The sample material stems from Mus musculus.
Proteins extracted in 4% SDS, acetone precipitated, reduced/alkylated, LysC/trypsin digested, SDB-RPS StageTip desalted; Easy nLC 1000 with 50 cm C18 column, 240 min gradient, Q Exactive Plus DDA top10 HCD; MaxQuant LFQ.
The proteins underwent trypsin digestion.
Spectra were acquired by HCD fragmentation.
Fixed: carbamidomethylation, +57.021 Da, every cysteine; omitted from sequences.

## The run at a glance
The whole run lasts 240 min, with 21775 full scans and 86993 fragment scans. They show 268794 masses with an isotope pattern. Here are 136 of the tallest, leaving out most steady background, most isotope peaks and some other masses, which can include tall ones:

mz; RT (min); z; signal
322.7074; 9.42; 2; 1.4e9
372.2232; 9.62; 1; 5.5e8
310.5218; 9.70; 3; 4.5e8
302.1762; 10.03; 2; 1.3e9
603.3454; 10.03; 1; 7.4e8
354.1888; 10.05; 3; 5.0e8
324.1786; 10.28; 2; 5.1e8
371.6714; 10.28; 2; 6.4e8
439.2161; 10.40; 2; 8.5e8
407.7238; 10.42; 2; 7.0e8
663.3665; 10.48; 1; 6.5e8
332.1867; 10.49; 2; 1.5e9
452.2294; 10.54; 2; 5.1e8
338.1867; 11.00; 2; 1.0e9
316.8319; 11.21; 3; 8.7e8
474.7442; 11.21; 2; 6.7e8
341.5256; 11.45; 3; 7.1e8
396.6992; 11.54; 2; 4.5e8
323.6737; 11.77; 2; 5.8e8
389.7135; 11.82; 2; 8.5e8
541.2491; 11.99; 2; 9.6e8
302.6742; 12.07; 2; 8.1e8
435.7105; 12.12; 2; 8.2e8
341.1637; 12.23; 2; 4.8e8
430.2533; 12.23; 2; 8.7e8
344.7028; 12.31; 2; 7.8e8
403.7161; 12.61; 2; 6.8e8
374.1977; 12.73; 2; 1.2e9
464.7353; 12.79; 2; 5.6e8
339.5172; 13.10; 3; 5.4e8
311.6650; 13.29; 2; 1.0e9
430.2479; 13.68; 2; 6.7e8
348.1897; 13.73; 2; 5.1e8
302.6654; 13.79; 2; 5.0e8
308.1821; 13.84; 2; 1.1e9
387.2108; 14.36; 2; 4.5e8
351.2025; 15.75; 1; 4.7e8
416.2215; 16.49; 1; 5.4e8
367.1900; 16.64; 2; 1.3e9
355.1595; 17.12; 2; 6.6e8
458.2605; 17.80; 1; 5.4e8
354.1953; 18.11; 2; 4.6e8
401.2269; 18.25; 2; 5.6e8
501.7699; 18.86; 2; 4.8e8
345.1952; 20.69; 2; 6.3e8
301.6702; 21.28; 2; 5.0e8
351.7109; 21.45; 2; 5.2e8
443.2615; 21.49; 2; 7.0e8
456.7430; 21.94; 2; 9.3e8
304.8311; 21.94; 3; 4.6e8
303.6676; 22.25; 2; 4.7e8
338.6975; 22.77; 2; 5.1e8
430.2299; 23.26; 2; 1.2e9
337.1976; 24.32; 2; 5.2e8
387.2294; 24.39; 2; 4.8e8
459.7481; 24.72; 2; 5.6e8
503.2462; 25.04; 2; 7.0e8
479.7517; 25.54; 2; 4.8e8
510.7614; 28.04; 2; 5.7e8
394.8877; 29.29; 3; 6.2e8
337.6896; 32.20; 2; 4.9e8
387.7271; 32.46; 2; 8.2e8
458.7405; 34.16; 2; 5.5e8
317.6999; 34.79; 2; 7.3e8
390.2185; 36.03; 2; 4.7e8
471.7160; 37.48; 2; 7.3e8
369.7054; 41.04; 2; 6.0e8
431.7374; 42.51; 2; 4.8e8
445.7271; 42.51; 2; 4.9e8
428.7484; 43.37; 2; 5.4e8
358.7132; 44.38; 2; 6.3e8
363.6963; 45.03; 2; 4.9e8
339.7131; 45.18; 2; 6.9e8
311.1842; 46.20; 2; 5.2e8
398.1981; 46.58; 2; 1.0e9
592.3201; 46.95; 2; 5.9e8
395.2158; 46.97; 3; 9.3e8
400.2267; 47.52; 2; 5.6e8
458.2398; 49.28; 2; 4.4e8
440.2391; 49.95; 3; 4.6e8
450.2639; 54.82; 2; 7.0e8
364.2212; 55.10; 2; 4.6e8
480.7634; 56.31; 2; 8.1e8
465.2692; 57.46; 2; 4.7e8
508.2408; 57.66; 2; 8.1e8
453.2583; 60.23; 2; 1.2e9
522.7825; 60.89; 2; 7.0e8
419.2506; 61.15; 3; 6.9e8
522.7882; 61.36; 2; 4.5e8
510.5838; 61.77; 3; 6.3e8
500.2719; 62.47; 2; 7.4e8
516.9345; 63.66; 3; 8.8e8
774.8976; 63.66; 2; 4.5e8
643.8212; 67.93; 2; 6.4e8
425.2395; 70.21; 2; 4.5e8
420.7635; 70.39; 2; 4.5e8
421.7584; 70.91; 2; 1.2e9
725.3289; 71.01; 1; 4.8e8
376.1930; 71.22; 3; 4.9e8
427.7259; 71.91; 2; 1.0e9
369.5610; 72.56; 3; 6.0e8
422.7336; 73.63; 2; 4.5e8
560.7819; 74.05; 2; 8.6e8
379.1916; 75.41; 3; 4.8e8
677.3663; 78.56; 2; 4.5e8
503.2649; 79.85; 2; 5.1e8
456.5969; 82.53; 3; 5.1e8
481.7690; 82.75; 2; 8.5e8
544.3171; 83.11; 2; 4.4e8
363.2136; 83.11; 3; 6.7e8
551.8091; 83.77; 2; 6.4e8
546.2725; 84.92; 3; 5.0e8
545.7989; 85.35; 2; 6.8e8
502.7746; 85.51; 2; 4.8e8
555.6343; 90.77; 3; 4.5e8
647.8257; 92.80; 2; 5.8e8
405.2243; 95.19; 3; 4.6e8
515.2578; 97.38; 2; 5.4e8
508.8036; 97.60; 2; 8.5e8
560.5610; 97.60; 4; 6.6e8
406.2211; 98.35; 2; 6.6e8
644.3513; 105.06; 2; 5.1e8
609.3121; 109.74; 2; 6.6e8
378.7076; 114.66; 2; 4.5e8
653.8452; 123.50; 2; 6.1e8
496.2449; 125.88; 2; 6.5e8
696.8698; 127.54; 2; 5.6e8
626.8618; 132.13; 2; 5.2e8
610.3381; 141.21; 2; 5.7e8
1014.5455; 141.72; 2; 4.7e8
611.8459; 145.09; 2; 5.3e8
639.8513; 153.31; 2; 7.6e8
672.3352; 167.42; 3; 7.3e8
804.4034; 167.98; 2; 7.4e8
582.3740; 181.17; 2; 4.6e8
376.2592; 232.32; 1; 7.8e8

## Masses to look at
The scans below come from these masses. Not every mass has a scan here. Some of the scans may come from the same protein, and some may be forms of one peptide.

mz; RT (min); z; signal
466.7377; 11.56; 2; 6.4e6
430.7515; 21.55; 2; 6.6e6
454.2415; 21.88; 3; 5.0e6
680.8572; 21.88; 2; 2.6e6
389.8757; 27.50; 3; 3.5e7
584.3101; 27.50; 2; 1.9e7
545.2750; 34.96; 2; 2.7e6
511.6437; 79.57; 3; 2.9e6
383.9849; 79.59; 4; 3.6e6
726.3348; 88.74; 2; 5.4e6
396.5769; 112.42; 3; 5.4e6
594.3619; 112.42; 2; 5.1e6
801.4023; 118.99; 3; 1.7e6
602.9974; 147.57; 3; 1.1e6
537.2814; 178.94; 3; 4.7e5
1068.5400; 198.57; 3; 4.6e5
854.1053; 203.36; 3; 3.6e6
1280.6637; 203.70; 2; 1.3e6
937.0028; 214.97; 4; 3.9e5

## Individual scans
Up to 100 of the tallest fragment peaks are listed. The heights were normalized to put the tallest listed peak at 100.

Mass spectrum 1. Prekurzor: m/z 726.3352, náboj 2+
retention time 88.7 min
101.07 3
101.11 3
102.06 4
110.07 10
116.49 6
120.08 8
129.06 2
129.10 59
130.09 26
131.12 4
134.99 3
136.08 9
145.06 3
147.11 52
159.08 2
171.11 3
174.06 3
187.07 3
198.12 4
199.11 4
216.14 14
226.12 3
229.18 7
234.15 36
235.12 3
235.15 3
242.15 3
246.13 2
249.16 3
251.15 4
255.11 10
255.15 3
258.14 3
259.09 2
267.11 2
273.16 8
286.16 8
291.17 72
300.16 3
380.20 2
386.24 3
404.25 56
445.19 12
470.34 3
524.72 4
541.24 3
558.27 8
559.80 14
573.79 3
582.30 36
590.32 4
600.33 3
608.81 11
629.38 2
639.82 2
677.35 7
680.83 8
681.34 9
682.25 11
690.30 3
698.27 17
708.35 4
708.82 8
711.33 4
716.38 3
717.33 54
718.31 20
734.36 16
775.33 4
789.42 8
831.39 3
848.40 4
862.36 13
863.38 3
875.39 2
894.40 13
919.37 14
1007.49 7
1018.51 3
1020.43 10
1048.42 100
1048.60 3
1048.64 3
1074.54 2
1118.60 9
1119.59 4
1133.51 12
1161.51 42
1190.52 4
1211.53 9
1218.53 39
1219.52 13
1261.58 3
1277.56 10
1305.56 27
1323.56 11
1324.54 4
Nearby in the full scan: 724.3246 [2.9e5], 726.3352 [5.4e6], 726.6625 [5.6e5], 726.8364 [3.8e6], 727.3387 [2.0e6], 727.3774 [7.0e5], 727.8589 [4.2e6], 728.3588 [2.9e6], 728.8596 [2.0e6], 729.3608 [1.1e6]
Candidate peptides:
- (+42.01)-MDRLCGSGELGSK (0.99)
Source protein: ATP-binding cassette sub-family C member 3 (Abcc3, B2RX12)
Peak annotations: y1 at 147.11; y2 at 234.15; y3 at 291.17; y4 at 404.25; y6 at 590.32; y7 at 677.35; y8 at 734.36; y9 at 894.40; y10 at 1007.49; y11++ at 582.30; y12++ at 639.82; b1 at 174.06; b3 at 445.19; b4 at 558.27; b5 at 718.31; b6 at 775.33; b7 at 862.36; b8 at 919.37; b9 at 1048.42; b9++ at 524.72; b10 at 1161.51; b11 at 1218.53; b12 at 1305.56; y1-H2O at 129.10; y1-NH3 at 130.09; y2-H2O at 216.14; y3-H2O at 273.16; y4-H2O at 386.24; y11-NH3++ at 573.79; y12-NH3 at 1261.58; b4-NH3 at 541.24; a9 at 1020.43; a10 at 1133.51; a11 at 1190.52; prec-H2O++ at 717.33; int(GS) at 145.06; int(GE-CO) at 159.08; int(LG) at 171.11; int(GE) at 187.07; int(LGS) at 258.14; int(GEL) at 300.16; K immonium at 101.11; E immonium at 102.06

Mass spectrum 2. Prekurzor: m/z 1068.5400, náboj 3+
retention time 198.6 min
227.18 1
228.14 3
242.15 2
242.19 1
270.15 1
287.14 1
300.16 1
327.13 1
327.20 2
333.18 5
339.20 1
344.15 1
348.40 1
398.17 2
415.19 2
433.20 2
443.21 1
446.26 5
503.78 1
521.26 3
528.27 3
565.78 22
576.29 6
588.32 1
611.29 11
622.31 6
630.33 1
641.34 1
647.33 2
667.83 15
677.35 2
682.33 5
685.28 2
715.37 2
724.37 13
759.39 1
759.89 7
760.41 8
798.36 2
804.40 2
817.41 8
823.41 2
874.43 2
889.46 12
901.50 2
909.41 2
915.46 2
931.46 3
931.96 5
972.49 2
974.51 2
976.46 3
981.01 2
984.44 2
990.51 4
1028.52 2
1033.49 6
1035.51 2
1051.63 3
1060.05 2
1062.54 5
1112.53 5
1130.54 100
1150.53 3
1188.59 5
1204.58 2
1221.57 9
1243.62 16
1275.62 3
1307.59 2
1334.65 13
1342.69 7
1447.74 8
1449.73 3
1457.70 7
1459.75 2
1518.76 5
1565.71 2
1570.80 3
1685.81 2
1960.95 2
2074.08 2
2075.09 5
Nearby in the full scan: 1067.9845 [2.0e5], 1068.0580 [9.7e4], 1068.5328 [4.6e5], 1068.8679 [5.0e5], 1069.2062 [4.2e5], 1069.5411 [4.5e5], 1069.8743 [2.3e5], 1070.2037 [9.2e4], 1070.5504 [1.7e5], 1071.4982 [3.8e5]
Candidate peptides:
- RYQQALETCALLADLDVLPGGDQTEIGEK (0.99)
Source protein: ATP-binding cassette sub-family C member 3 (Abcc3, B2RX12)
Peak annotations: y3 at 333.18; y4 at 446.26; y7 at 804.40; y9 at 976.46; y10 at 1033.49; y11 at 1130.54; y11++ at 565.78; y12 at 1243.62; y12++ at 622.31; y13 at 1342.69; y14 at 1457.70; y15 at 1570.80; y16 at 1685.81; b4 at 576.29; b5 at 647.33; b6 at 760.41; b7 at 889.46; b8 at 990.51; b9 at 1150.53; b10 at 1221.57; b10++ at 611.29; b11 at 1334.65; b11++ at 667.83; b12 at 1447.74; b12++ at 724.37; b13 at 1518.76; b13++ at 759.89; b14++ at 817.41; b16++ at 931.46; b17 at 1960.95; b17++ at 981.01; b18 at 2074.08; y11-H2O at 1112.53; b8-H2O at 972.49; b12-H2O++ at 715.37; b18-H2O++ at 1028.52; prec-H2O+++ at 1062.54; int(LL) at 227.18; int(LAD) at 300.16; int(PGGD) at 327.13; int(DLD) at 344.15; b16++ 13C at 931.96; b18 13C at 2075.09

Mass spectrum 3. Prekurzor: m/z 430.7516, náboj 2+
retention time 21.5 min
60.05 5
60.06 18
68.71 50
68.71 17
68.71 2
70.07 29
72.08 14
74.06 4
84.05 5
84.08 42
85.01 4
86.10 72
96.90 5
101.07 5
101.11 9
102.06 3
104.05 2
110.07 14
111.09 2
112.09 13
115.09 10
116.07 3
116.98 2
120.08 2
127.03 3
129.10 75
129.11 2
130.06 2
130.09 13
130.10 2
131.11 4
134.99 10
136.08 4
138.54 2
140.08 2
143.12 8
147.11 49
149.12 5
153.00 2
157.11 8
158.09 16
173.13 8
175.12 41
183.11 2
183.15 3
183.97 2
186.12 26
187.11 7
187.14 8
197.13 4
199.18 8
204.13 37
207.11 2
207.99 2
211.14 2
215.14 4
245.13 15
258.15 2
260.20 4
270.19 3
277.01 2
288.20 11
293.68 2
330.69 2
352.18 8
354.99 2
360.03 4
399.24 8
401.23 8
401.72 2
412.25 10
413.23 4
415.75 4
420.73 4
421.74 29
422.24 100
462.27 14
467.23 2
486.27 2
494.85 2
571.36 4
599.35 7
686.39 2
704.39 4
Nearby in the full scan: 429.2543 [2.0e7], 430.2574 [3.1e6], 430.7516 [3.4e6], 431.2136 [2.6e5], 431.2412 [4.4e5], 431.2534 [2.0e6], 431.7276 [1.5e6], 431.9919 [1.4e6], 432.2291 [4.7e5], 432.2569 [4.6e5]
Candidate peptides:
- RLESISR (0.95)
Source protein: ATP-binding cassette sub-family C member 3 (Abcc3, B2RX12) (or a close relative)
Peak annotations: y1 at 175.12; y4 at 462.27; y6 at 704.39; b2 at 270.19; b3 at 399.24; b4 at 486.27; b5 at 599.35; b6 at 686.39; y1-H2O at 157.11; y1-NH3 at 158.09; y2-NH3 at 245.13; a1 at 129.11; a5 at 571.36; prec-H2O++ at 421.74; prec-NH3++ at 422.24; S immonium at 60.05; E-H2O immonium at 84.05; L/I immonium at 86.10; E immonium at 102.06; R-NH3 immonium at 112.09

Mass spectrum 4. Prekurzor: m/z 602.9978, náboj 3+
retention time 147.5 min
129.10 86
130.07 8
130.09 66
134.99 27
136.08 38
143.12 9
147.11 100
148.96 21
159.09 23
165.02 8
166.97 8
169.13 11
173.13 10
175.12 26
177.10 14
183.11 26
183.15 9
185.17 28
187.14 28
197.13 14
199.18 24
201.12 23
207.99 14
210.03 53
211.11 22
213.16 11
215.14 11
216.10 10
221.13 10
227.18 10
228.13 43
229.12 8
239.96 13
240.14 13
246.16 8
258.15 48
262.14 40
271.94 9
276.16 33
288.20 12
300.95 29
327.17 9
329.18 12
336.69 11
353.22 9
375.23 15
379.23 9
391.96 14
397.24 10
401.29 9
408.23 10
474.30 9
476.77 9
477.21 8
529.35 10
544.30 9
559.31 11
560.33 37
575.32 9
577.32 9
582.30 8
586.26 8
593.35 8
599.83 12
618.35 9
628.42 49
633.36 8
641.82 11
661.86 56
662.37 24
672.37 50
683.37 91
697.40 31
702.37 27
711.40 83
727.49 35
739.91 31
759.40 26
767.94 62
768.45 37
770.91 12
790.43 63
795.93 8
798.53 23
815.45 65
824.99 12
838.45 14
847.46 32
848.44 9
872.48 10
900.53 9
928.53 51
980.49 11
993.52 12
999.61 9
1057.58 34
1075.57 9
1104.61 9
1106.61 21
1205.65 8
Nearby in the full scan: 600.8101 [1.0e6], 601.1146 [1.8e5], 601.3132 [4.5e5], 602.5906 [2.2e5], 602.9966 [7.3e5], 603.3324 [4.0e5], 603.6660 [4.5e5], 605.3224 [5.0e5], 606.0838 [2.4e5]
Candidate peptides:
- LNTIMDYNRVLVLDK (0.99)
Source protein: ATP-binding cassette sub-family C member 3 (Abcc3, B2RX12)
Peak annotations: y1 at 147.11; y2 at 262.14; y3 at 375.23; y4 at 474.30; y9++ at 560.33; y11++ at 683.37; y12++ at 739.91; y13++ at 790.43; y14++ at 847.46; b2 at 228.13; b3 at 329.18; y1-H2O at 129.10; y1-NH3 at 130.09; y14-H2O++ at 838.45; b2-NH3 at 211.11; Y immonium at 136.08
Further peaks fit a co-eluting peptide: RLVSRPQDALEGVILSPSLEAR, charge 4, m/z 602.34; its peaks: y1 at 175.12; y2 at 246.16; y5 at 575.32; y6 at 672.37; y7 at 759.40; y8 at 872.48

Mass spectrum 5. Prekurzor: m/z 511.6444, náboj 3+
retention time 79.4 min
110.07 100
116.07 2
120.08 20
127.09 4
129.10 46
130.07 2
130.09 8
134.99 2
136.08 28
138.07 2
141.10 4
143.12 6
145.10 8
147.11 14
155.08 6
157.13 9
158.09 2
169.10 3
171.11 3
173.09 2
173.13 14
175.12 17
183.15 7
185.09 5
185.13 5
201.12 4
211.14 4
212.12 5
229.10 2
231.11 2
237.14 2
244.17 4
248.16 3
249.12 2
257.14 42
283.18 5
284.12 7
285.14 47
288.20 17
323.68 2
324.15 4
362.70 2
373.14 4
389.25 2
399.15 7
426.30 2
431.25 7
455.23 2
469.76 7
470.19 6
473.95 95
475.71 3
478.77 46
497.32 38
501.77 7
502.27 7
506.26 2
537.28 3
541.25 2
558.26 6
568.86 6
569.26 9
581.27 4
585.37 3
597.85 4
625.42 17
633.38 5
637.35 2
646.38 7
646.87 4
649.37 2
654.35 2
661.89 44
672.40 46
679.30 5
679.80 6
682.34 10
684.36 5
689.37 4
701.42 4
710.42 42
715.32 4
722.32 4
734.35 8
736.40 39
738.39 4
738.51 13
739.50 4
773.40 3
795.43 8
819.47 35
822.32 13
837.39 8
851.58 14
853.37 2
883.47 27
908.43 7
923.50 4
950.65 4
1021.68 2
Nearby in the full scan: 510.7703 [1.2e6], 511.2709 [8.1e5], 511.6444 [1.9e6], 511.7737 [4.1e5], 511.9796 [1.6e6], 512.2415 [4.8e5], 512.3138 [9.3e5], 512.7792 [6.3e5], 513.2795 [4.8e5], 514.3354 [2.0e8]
Candidate peptides:
- IPGEDAVLLKPRPK (0.99)
Source protein: ATP-binding cassette sub-family C member 3 (Abcc3, B2RX12)
Peak annotations: y1 at 147.11; y2 at 244.17; y4 at 497.32; y5 at 625.42; y7 at 851.58; y7++ at 426.30; y8 at 950.65; y9 at 1021.68; y10++ at 568.86; y11++ at 633.38; y12++ at 661.89; y13++ at 710.42; y13+++ at 473.95; b2 at 211.14; b7 at 682.34; b8 at 795.43; y1-H2O at 129.10; y1-NH3 at 130.09; y13-H2O++ at 701.42; a2 at 183.15; int(PGE) at 284.12; int(GEDA) at 373.14; int(PGED) at 399.15; int(PGEDA) at 470.19; int(PGEDAV) at 569.26

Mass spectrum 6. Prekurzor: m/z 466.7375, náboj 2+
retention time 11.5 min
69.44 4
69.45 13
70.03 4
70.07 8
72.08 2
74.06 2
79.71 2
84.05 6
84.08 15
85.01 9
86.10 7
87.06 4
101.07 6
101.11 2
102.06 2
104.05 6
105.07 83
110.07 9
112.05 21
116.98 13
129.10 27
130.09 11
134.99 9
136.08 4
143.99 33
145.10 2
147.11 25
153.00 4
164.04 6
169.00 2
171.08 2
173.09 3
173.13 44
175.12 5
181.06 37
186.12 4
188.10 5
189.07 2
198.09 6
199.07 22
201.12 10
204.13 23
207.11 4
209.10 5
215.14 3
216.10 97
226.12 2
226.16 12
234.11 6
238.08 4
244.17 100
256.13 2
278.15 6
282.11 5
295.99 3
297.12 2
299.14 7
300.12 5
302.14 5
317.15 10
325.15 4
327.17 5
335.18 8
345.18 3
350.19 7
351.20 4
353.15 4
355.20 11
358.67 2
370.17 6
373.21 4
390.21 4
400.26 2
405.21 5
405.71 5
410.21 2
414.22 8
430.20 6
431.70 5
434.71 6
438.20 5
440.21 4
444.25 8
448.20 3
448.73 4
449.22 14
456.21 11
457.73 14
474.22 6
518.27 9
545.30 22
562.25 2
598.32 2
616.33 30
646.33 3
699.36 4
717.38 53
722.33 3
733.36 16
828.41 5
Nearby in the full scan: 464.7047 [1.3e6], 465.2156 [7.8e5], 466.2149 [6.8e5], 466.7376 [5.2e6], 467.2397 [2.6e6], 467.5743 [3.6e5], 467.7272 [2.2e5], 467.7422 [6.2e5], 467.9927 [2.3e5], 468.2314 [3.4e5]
Candidate peptides:
- SQTATAEPK (0.99)
Source protein: ATP-binding cassette sub-family C member 3 (Abcc3, B2RX12)
Peak annotations: y1 at 147.11; y2 at 244.17; y3 at 373.21; y4 at 444.25; y5 at 545.30; y6 at 616.33; y7 at 717.38; b2 at 216.10; b3 at 317.15; y1-H2O at 129.10; y1-NH3 at 130.09; y2-H2O at 226.16; y3-H2O at 355.20; y6-H2O at 598.32; y7-H2O at 699.36; y7-H2O++ at 350.19; y8-NH3 at 828.41; y8-H2O++ at 414.22; b2-H2O at 198.09; b2-NH3 at 199.07; b3-H2O at 299.14; b3-NH3 at 300.12; b4-H2O at 370.17; a2 at 188.10; prec-H2O++ at 457.73; int(TA-CO) at 145.10; int(TA) at 173.09; int(TAE) at 302.14; int(TATA) at 345.18; P immonium at 70.07; T immonium at 74.06; E-H2O immonium at 84.05; K-NH3 immonium at 84.08; Q immonium at 101.07; K immonium at 101.11; E immonium at 102.06

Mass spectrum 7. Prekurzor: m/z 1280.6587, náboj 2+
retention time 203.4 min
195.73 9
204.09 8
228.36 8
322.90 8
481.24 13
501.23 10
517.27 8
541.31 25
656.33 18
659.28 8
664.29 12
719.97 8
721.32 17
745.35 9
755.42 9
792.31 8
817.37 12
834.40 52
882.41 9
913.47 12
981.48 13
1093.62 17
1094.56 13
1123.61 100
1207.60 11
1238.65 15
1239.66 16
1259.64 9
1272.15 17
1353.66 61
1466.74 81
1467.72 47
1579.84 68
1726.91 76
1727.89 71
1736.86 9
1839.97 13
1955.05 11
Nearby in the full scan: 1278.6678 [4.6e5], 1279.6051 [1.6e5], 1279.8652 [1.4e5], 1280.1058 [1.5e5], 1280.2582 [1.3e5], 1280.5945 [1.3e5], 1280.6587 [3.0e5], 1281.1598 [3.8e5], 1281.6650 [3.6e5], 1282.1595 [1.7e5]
Candidate peptides:
- AVYSDANIFLLDDPLSAVDSHVAK (0.90)
Source protein: ATP-binding cassette sub-family C member 3 (Abcc3, B2RX12)
Peak annotations: y5 at 541.31; y6 at 656.33; y7 at 755.42; y9 at 913.47; y11 at 1123.61; y12 at 1238.65; y13 at 1353.66; y14 at 1466.74; y15 at 1579.84; y16 at 1726.91; y17 at 1839.97; b7 at 721.32; b8 at 834.40; b9 at 981.48; b10 at 1094.56; b23++ at 1207.60; b8-NH3 at 817.37; prec-NH3++ at 1272.15; y12 13C at 1239.66

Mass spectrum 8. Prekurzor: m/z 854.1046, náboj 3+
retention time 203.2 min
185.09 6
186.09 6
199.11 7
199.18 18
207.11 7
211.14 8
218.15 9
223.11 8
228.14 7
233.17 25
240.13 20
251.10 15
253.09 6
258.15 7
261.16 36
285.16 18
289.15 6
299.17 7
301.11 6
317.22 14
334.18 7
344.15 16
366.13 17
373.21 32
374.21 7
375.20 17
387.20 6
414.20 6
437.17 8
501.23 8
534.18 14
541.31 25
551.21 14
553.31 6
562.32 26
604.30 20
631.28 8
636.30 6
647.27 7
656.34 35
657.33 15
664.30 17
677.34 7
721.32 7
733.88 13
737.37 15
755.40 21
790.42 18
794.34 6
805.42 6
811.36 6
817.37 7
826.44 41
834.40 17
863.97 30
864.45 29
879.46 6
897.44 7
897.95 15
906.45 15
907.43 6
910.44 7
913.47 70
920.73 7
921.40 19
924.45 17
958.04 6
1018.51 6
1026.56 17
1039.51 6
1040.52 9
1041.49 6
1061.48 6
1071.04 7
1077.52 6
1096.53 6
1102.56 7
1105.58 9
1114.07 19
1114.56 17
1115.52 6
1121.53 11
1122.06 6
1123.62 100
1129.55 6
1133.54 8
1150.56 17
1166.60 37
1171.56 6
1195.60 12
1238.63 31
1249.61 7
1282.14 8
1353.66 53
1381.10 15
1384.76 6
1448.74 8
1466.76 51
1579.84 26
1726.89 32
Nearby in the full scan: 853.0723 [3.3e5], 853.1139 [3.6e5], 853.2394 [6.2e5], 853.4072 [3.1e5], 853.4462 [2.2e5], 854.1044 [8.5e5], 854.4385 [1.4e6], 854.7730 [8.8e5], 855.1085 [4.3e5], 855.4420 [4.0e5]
Same neutral mass as scan 7, at another charge and at about the same time. The peaks in common include scan 7's y7, y9, y11, y12, y13, y14, y15 and y16.
Candidate peptides:
- AVYSDANIFLLDDPLSAVDSHVAK (0.99)
Source protein: ATP-binding cassette sub-family C member 3 (Abcc3, B2RX12)
Peak annotations: y2 at 218.15; y3 at 317.22; y5 at 541.31; y6 at 656.34; y7 at 755.40; y8 at 826.44; y9 at 913.47; y10 at 1026.56; y11 at 1123.62; y11++ at 562.32; y12 at 1238.63; y13 at 1353.66; y13++ at 677.34; y14 at 1466.76; y14++ at 733.88; y15 at 1579.84; y15++ at 790.42; y16 at 1726.89; y16++ at 863.97; y21++ at 1114.07; y22++ at 1195.60; b3 at 334.18; b7 at 721.32; b8 at 834.40; y11-H2O at 1105.58; y11-H2O++ at 553.31; y14-H2O at 1448.74; b8-NH3 at 817.37; b10-NH3 at 1077.52; int(AN) at 186.09; int(PL) at 211.14; int(YS-CO) at 223.11; int(NI) at 228.14; int(IF-CO) at 233.17; int(SAV-H2O) at 240.13; int(YS) at 251.10; int(SAV) at 258.15; int(IF) at 261.16; int(ANI) at 299.17; int(DAN) at 301.11; int(LDD) at 344.15; int(YSD) at 366.13; int(NIF) at 375.20; int(DANI) at 414.20; int(YSDA) at 437.17

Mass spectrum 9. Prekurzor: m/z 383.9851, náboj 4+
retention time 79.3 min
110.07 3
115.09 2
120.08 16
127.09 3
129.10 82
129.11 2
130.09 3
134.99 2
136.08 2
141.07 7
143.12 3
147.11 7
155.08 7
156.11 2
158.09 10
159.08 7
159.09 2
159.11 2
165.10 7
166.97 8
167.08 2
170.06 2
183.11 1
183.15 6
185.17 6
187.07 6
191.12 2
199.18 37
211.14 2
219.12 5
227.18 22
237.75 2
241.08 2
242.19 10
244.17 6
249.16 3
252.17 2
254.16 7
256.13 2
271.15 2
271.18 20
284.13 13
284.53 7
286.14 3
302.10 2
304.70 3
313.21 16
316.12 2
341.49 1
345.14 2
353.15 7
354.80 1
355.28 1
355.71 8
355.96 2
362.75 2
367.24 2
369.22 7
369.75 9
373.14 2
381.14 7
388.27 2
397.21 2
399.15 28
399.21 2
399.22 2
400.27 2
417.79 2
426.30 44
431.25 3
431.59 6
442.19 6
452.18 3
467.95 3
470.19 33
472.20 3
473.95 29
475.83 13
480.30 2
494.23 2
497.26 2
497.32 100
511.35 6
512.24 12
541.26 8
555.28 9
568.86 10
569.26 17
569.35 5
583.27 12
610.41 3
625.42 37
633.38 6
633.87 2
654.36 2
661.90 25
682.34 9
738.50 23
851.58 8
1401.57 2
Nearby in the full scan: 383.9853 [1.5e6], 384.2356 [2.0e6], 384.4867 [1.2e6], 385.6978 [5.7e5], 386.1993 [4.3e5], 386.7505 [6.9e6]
Same neutral mass as scan 5, at another charge and at about the same time. Recurring here: scan 5's y4, y5, y7, y7++, y10++, y11++, y12++ and y13+++.
Candidate peptides:
- IPGEDAVLLKPRPK (0.99)
Source protein: ATP-binding cassette sub-family C member 3 (Abcc3, B2RX12)
Peak annotations: y1 at 147.11; y2 at 244.17; y3 at 400.27; y4 at 497.32; y4++ at 249.16; y5 at 625.42; y5++ at 313.21; y6 at 738.50; y6++ at 369.75; y7 at 851.58; y7++ at 426.30; y7+++ at 284.53; y8++ at 475.83; y9++ at 511.35; y10++ at 568.86; y11++ at 633.38; y12++ at 661.90; y13+++ at 473.95; y13++++ at 355.71; b2 at 211.14; b4 at 397.21; b5 at 512.24; b6 at 583.27; b7 at 682.34; y1-H2O at 129.10; y1-NH3 at 130.09; y4-NH3 at 480.30; y5-NH3++ at 304.70; b5-H2O at 494.23; a2 at 183.15; a6 at 555.28; int(PG-CO) at 127.09; int(PG) at 155.08; int(GE-CO) at 159.08; int(GE) at 187.07; int(LL-CO) at 199.18; int(LL) at 227.18; int(LK) at 242.19; int(PR) at 254.16; int(PGE) at 284.13; int(DAV) at 286.14; int(GED) at 302.10; int(GEDA) at 373.14; int(PGED) at 399.15; int(DAVL) at 399.22; int(PGEDA) at 470.19; int(PGEDAV) at 569.26; R immonium at 129.11; y13++++ 13C at 355.96

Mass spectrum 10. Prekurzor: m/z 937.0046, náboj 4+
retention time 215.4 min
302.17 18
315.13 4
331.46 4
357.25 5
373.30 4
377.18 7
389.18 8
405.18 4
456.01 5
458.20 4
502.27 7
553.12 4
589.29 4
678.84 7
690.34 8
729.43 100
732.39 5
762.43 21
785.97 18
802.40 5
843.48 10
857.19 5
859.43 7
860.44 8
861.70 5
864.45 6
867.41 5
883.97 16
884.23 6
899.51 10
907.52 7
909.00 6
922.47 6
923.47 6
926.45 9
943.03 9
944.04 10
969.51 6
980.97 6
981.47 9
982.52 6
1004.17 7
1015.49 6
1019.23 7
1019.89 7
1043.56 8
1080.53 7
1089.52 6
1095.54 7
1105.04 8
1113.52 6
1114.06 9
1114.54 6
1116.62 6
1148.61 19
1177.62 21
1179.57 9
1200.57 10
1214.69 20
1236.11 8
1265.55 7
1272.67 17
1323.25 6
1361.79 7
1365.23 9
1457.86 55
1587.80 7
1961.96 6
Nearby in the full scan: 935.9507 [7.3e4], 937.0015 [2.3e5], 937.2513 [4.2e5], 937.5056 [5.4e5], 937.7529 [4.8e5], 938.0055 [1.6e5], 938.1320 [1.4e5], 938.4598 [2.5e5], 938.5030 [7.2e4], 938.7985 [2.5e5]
Candidate peptides:
- TISPGYAITIHNGTFTWAQDLPPTLHSLNIQIPK (0.90)
Source protein: ATP-binding cassette sub-family C member 3 (Abcc3, B2RX12)
Peak annotations: y3 at 357.25; y13 at 1457.86; y13++ at 729.43; y14++ at 785.97; y15++ at 843.48; y16++ at 907.52; y17++ at 943.03; y23+++ at 864.45; y27+++ at 1019.23; y31+++ at 1148.61; y32+++ at 1177.62; b3 at 302.17; b7 at 690.34; b17-NH3++ at 922.47; int(AQD) at 315.13; int(PGYA) at 389.18; int(SPGY) at 405.18; int(PGYAI) at 502.27

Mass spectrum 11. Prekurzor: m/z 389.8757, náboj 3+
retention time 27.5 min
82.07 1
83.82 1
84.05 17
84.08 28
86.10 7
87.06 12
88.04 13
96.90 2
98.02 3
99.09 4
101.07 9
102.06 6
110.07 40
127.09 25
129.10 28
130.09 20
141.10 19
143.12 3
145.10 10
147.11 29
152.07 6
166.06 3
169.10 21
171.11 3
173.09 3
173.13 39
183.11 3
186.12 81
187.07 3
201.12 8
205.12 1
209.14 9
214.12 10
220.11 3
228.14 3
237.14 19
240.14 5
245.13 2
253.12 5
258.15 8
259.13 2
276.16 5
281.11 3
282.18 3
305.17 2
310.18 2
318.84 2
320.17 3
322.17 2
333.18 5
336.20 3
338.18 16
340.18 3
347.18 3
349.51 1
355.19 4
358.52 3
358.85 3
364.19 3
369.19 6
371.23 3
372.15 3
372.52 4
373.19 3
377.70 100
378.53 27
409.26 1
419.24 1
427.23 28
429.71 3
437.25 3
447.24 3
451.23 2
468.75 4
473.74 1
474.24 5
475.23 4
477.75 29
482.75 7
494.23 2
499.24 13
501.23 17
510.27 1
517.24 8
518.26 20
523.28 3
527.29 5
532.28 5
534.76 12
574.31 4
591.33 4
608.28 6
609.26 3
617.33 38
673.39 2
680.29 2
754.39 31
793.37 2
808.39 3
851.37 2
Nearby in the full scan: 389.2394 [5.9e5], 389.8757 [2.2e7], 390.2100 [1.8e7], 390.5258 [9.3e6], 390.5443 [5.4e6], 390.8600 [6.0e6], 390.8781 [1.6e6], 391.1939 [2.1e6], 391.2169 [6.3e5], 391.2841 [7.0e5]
Candidate peptides:
- NVTVHVQGGEK (0.99)
Source protein: ATP-binding cassette sub-family C member 3 (Abcc3, B2RX12)
Peak annotations: y1 at 147.11; y2 at 276.16; y3 at 333.18; y5 at 518.26; y6 at 617.33; y7 at 754.39; y7++ at 377.70; y8++ at 427.23; y9++ at 477.75; y9+++ at 318.84; y10++ at 527.29; b2 at 214.12; y1-H2O at 129.10; y1-NH3 at 130.09; y2-H2O at 258.15; y5-NH3 at 501.23; y7-NH3++ at 369.19; y9-H2O++ at 468.75; a1 at 87.06; a2 at 186.12; int(VT-CO) at 173.13; int(VT-H2O) at 183.11; int(GE) at 187.07; int(VT) at 201.12; int(VH-CO) at 209.14; int(VQ) at 228.14; int(VH) at 237.14; int(TVH-H2O) at 320.17; int(VHV) at 336.20; int(TVH) at 338.18; int(QGGE) at 372.15; int(VTVH) at 437.25; E-H2O immonium at 84.05; K-NH3 immonium at 84.08; Q immonium at 101.07; E immonium at 102.06; H immonium at 110.07

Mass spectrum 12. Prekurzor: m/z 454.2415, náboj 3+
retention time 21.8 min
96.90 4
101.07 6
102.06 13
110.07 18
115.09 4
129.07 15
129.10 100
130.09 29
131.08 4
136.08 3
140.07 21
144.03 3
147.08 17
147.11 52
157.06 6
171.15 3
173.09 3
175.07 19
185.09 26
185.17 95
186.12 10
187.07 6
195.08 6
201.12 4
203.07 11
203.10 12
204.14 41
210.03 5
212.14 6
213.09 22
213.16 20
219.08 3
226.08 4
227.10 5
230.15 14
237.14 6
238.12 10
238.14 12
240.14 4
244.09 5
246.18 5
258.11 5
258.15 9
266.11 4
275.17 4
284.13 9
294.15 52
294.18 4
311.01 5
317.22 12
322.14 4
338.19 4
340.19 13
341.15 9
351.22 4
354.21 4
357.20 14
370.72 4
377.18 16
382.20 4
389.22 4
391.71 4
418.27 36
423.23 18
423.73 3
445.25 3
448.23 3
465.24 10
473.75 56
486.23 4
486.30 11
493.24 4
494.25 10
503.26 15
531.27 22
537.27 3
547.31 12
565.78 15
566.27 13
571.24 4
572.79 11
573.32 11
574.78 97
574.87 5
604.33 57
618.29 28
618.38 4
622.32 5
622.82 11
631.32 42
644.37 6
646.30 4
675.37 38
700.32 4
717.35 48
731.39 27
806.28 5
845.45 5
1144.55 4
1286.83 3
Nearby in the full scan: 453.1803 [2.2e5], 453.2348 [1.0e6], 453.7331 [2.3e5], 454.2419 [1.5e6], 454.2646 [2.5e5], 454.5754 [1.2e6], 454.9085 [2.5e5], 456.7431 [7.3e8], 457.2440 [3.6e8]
Candidate peptides:
- VLSDTKVDNNQK (0.99)
Source protein: ATP-binding cassette sub-family C member 3 (Abcc3, B2RX12)
Peak annotations: y1 at 147.11; y2 at 275.17; y3 at 389.22; y4 at 503.26; y5 at 618.29; y6 at 717.35; y7 at 845.45; y7++ at 423.23; y8++ at 473.75; y9++ at 531.27; y10++ at 574.78; y11++ at 631.32; b2 at 213.16; b6 at 644.37; y1-H2O at 129.10; y1-NH3 at 130.09; y2-NH3 at 258.15; y4-NH3 at 486.23; y6-NH3 at 700.32; y8-NH3++ at 465.24; y10-H2O++ at 565.78; y10-NH3++ at 566.27; y11-H2O++ at 622.32; y11-NH3++ at 622.82; a2 at 185.17; prec-H2O+++ at 448.23; int(SD-CO) at 175.07; int(LS) at 201.12; int(SD) at 203.07; int(TK-H2O) at 212.14; int(TK) at 230.15; Q immonium at 101.07

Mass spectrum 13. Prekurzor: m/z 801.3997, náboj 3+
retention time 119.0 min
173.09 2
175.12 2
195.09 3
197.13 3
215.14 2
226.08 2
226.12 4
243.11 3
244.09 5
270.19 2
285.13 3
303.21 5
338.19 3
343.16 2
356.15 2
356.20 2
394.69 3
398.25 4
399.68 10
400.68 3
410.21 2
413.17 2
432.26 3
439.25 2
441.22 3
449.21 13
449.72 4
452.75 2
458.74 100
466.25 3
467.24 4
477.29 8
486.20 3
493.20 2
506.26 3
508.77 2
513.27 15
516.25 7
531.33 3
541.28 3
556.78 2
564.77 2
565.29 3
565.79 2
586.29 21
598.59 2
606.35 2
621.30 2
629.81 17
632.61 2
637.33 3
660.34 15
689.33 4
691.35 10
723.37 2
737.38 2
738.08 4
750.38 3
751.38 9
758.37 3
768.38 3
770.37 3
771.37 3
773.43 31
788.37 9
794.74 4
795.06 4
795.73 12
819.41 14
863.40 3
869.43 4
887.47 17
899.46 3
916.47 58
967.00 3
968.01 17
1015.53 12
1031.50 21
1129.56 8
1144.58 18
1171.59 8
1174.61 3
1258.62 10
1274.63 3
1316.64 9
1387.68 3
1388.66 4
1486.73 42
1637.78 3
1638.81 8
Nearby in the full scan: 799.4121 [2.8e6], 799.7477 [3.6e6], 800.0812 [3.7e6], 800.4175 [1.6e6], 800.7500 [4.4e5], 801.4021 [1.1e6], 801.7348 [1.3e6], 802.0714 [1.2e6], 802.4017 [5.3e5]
Candidate peptides:
- RIQDFLNQNELDPQCVERK (0.99)
Source protein: ATP-binding cassette sub-family C member 3 (Abcc3, B2RX12)
Peak annotations: y2 at 303.21; y3 at 432.26; y4 at 531.33; y5 at 691.35; y6 at 819.41; y6++ at 410.21; y7 at 916.47; y7++ at 458.74; y8 at 1031.50; y8++ at 516.25; y9 at 1144.58; y11 at 1387.68; y12++ at 758.37; b2 at 270.19; b3 at 398.25; b4 at 513.27; b5 at 660.34; b6 at 773.43; b7 at 887.47; b8 at 1015.53; b9 at 1129.56; b9++ at 565.29; b10 at 1258.62; b10++ at 629.81; b12 at 1486.73; b9-NH3++ at 556.78; b10-NH3++ at 621.30; prec-NH3+++ at 795.73; int(PQ) at 226.12; int(NQ) at 243.11; int(QD) at 244.09; int(NQNE) at 486.20

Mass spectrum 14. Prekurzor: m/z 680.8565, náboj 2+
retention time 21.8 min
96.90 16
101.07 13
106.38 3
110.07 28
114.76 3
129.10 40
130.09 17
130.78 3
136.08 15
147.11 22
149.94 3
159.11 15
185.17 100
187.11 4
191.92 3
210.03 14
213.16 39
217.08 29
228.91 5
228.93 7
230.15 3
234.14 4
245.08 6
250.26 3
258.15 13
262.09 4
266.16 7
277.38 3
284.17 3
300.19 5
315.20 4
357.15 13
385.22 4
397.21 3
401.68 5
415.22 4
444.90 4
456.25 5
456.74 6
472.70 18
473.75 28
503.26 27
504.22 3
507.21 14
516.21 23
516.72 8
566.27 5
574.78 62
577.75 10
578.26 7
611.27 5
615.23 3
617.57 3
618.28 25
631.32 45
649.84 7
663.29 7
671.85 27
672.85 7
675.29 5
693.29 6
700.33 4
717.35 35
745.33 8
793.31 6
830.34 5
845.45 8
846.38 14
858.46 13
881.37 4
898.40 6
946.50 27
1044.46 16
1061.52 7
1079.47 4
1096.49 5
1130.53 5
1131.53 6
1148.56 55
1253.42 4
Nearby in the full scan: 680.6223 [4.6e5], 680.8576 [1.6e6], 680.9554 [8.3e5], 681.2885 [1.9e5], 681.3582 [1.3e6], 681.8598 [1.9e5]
Same neutral mass as scan 12, in a different charge state and at about the same time. Shared peaks include scan 12's y1, y4, y5, y6, y7, y8++, y10++ and y11++.
Candidate peptides:
- VLSDTKVDNNQK (0.99)
Source protein: ATP-binding cassette sub-family C member 3 (Abcc3, B2RX12)
Peak annotations: y1 at 147.11; y4 at 503.26; y5 at 618.28; y6 at 717.35; y7 at 845.45; y8 at 946.50; y8++ at 473.75; y9 at 1061.52; y10 at 1148.56; y10++ at 574.78; y11++ at 631.32; b2 at 213.16; b3 at 300.19; b4 at 415.22; b8 at 858.46; y1-H2O at 129.10; y1-NH3 at 130.09; y2-NH3 at 258.15; y6-NH3 at 700.33; y10-H2O at 1130.53; y10-NH3 at 1131.53; y10-NH3++ at 566.27; b4-H2O at 397.21; a2 at 185.17; prec-H2O++ at 671.85; int(DT) at 217.08; int(TK) at 230.15; int(NNQ) at 357.15; Q immonium at 101.07

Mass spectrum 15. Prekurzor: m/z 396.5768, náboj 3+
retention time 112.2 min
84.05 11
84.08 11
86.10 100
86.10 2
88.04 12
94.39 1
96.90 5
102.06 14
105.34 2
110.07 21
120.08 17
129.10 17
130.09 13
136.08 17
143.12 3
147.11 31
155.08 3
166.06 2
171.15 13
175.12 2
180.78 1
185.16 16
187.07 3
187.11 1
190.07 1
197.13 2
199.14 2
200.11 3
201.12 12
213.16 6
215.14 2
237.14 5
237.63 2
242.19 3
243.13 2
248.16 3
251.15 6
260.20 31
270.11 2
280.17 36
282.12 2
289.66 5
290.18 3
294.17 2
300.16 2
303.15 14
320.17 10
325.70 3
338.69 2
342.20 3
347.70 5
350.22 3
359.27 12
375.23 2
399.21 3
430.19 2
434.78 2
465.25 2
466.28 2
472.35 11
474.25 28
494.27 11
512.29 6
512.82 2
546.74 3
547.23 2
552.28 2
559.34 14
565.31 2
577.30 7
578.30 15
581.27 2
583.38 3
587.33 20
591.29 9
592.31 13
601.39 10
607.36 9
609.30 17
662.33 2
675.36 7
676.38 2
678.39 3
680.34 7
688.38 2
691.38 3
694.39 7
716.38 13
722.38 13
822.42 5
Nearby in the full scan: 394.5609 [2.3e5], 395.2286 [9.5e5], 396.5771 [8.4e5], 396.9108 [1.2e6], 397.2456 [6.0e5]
Candidate peptides:
- YRPGLELVLK (0.99)
Source protein: ATP-binding cassette sub-family C member 3 (Abcc3, B2RX12)
Peak annotations: y1 at 147.11; y2 at 260.20; y3 at 359.27; y4 at 472.35; y5 at 601.39; y8++ at 434.78; y9++ at 512.82; b2 at 320.17; b4 at 474.25; b4++ at 237.63; b5 at 587.33; b5++ at 294.17; b6 at 716.38; y1-H2O at 129.10; y1-NH3 at 130.09; y2-H2O at 242.19; y5-H2O at 583.38; b2-NH3 at 303.15; b3-H2O at 399.21; b3-H2O++ at 200.11; a6 at 688.38; int(PG) at 155.08; int(LV-CO) at 185.16; int(LV) at 213.16; int(LE-CO) at 215.14; int(LE) at 243.13; int(GLE) at 300.16; int(ELV) at 342.20; E-H2O immonium at 84.05; K-NH3 immonium at 84.08; L/I immonium at 86.10; E immonium at 102.06; Y immonium at 136.08

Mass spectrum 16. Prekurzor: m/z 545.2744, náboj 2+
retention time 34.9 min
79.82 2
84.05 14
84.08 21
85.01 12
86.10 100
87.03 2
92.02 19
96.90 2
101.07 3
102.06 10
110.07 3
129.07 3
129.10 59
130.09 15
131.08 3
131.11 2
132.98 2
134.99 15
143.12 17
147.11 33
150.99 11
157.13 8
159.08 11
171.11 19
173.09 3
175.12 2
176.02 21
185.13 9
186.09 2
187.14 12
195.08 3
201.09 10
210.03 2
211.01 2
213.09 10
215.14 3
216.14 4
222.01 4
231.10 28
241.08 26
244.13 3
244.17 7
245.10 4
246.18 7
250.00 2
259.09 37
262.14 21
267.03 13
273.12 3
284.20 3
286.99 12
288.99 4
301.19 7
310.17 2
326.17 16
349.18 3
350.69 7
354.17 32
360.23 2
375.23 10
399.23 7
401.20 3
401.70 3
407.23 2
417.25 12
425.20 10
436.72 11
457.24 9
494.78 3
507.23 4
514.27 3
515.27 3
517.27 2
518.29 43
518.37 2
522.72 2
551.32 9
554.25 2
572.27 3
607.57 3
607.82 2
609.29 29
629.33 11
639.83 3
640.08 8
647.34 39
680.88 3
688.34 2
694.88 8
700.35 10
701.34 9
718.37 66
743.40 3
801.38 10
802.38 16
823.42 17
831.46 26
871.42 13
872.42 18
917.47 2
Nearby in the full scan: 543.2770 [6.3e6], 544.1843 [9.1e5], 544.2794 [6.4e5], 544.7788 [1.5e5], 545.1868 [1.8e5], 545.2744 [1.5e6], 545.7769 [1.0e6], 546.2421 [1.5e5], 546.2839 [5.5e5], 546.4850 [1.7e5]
Candidate peptides:
- EEIAETGNVK (0.99)
Source protein: ATP-binding cassette sub-family C member 3 (Abcc3, B2RX12)
Peak annotations: y1 at 147.11; y2 at 246.18; y3 at 360.23; y4 at 417.25; y5 at 518.29; y6 at 647.34; y7 at 718.37; y8 at 831.46; b2 at 259.09; y1-H2O at 129.10; y1-NH3 at 130.09; y6-H2O at 629.33; y7-NH3 at 701.34; y7-H2O++ at 350.69; y8-H2O++ at 407.23; b2-H2O at 241.08; b3-H2O at 354.17; b4-H2O at 425.20; b5-H2O at 554.25; a1 at 102.06; a2 at 231.10; int(TG-CO) at 131.08; int(IA-CO) at 157.13; int(TG) at 159.08; int(AE-CO) at 173.09; int(IA) at 185.13; int(AE) at 201.09; int(TGN) at 273.12; E-H2O immonium at 84.05; K-NH3 immonium at 84.08; L/I immonium at 86.10

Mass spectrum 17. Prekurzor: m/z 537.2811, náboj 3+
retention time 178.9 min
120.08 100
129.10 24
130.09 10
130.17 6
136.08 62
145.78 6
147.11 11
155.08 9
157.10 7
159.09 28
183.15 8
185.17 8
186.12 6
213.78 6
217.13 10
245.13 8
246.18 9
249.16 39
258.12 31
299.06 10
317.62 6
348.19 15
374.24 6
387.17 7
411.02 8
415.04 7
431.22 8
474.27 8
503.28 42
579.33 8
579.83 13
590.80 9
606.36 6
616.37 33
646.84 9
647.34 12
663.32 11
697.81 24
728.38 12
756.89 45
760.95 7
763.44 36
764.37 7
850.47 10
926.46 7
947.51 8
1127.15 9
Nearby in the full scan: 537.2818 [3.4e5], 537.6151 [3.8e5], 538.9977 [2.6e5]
Candidate peptides:
- LYAWEPSFLEQVK (0.99)
Source protein: ATP-binding cassette sub-family C member 3 (Abcc3, B2RX12)
Peak annotations: y1 at 147.11; y2 at 246.18; y3 at 374.24; y4 at 503.28; y5 at 616.37; y6 at 763.44; y7 at 850.47; y8 at 947.51; y8++ at 474.27; b3 at 348.19; b5 at 663.32; y1-H2O at 129.10; y1-NH3 at 130.09; a2 at 249.16; int(AW) at 258.12; int(AWE) at 387.17; F immonium at 120.08; Y immonium at 136.08; W immonium at 159.09

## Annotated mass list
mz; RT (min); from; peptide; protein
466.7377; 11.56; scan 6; SQTATAEPK; Abcc3
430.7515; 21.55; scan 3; RLESISR; Abcc3 (or a close relative)
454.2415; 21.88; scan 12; VLSDTKVDNNQK; Abcc3
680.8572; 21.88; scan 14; VLSDTKVDNNQK; Abcc3
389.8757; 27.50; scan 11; NVTVHVQGGEK; Abcc3
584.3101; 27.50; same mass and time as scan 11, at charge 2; NVTVHVQGGEK; Abcc3
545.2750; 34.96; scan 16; EEIAETGNVK; Abcc3
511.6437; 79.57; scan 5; IPGEDAVLLKPRPK; Abcc3
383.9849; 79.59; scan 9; IPGEDAVLLKPRPK; Abcc3
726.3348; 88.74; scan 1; (+42.01)-MDRLCGSGELGSK; Abcc3
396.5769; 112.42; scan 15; YRPGLELVLK; Abcc3
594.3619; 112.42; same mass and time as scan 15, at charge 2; YRPGLELVLK; Abcc3
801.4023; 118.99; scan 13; RIQDFLNQNELDPQCVERK; Abcc3
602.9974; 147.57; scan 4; LNTIMDYNRVLVLDK; Abcc3
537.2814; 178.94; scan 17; LYAWEPSFLEQVK; Abcc3
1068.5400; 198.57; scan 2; RYQQALETCALLADLDVLPGGDQTEIGEK; Abcc3
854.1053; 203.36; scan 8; AVYSDANIFLLDDPLSAVDSHVAK; Abcc3
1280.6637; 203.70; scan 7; AVYSDANIFLLDDPLSAVDSHVAK; Abcc3
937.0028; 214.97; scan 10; TISPGYAITIHNGTFTWAQDLPPTLHSLNIQIPK; Abcc3

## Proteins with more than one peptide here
- Scans 1, 2, 3, 4, 5, 6, 7, 8, 9, 10, 11, 12, 13, 14, 15, 16 and 17: 14 peptides of ATP-binding cassette sub-family C member 3 (Abcc3, B2RX12). These scans cover residues 1-13, 270-292, 502-514, 600-652, 718-746, 763-786, 942-951, 1134-1140, 1168-1179, 1294-1314 and 1480-1494 of its 1523 residues. 1 of the peptides could also come from a close relative.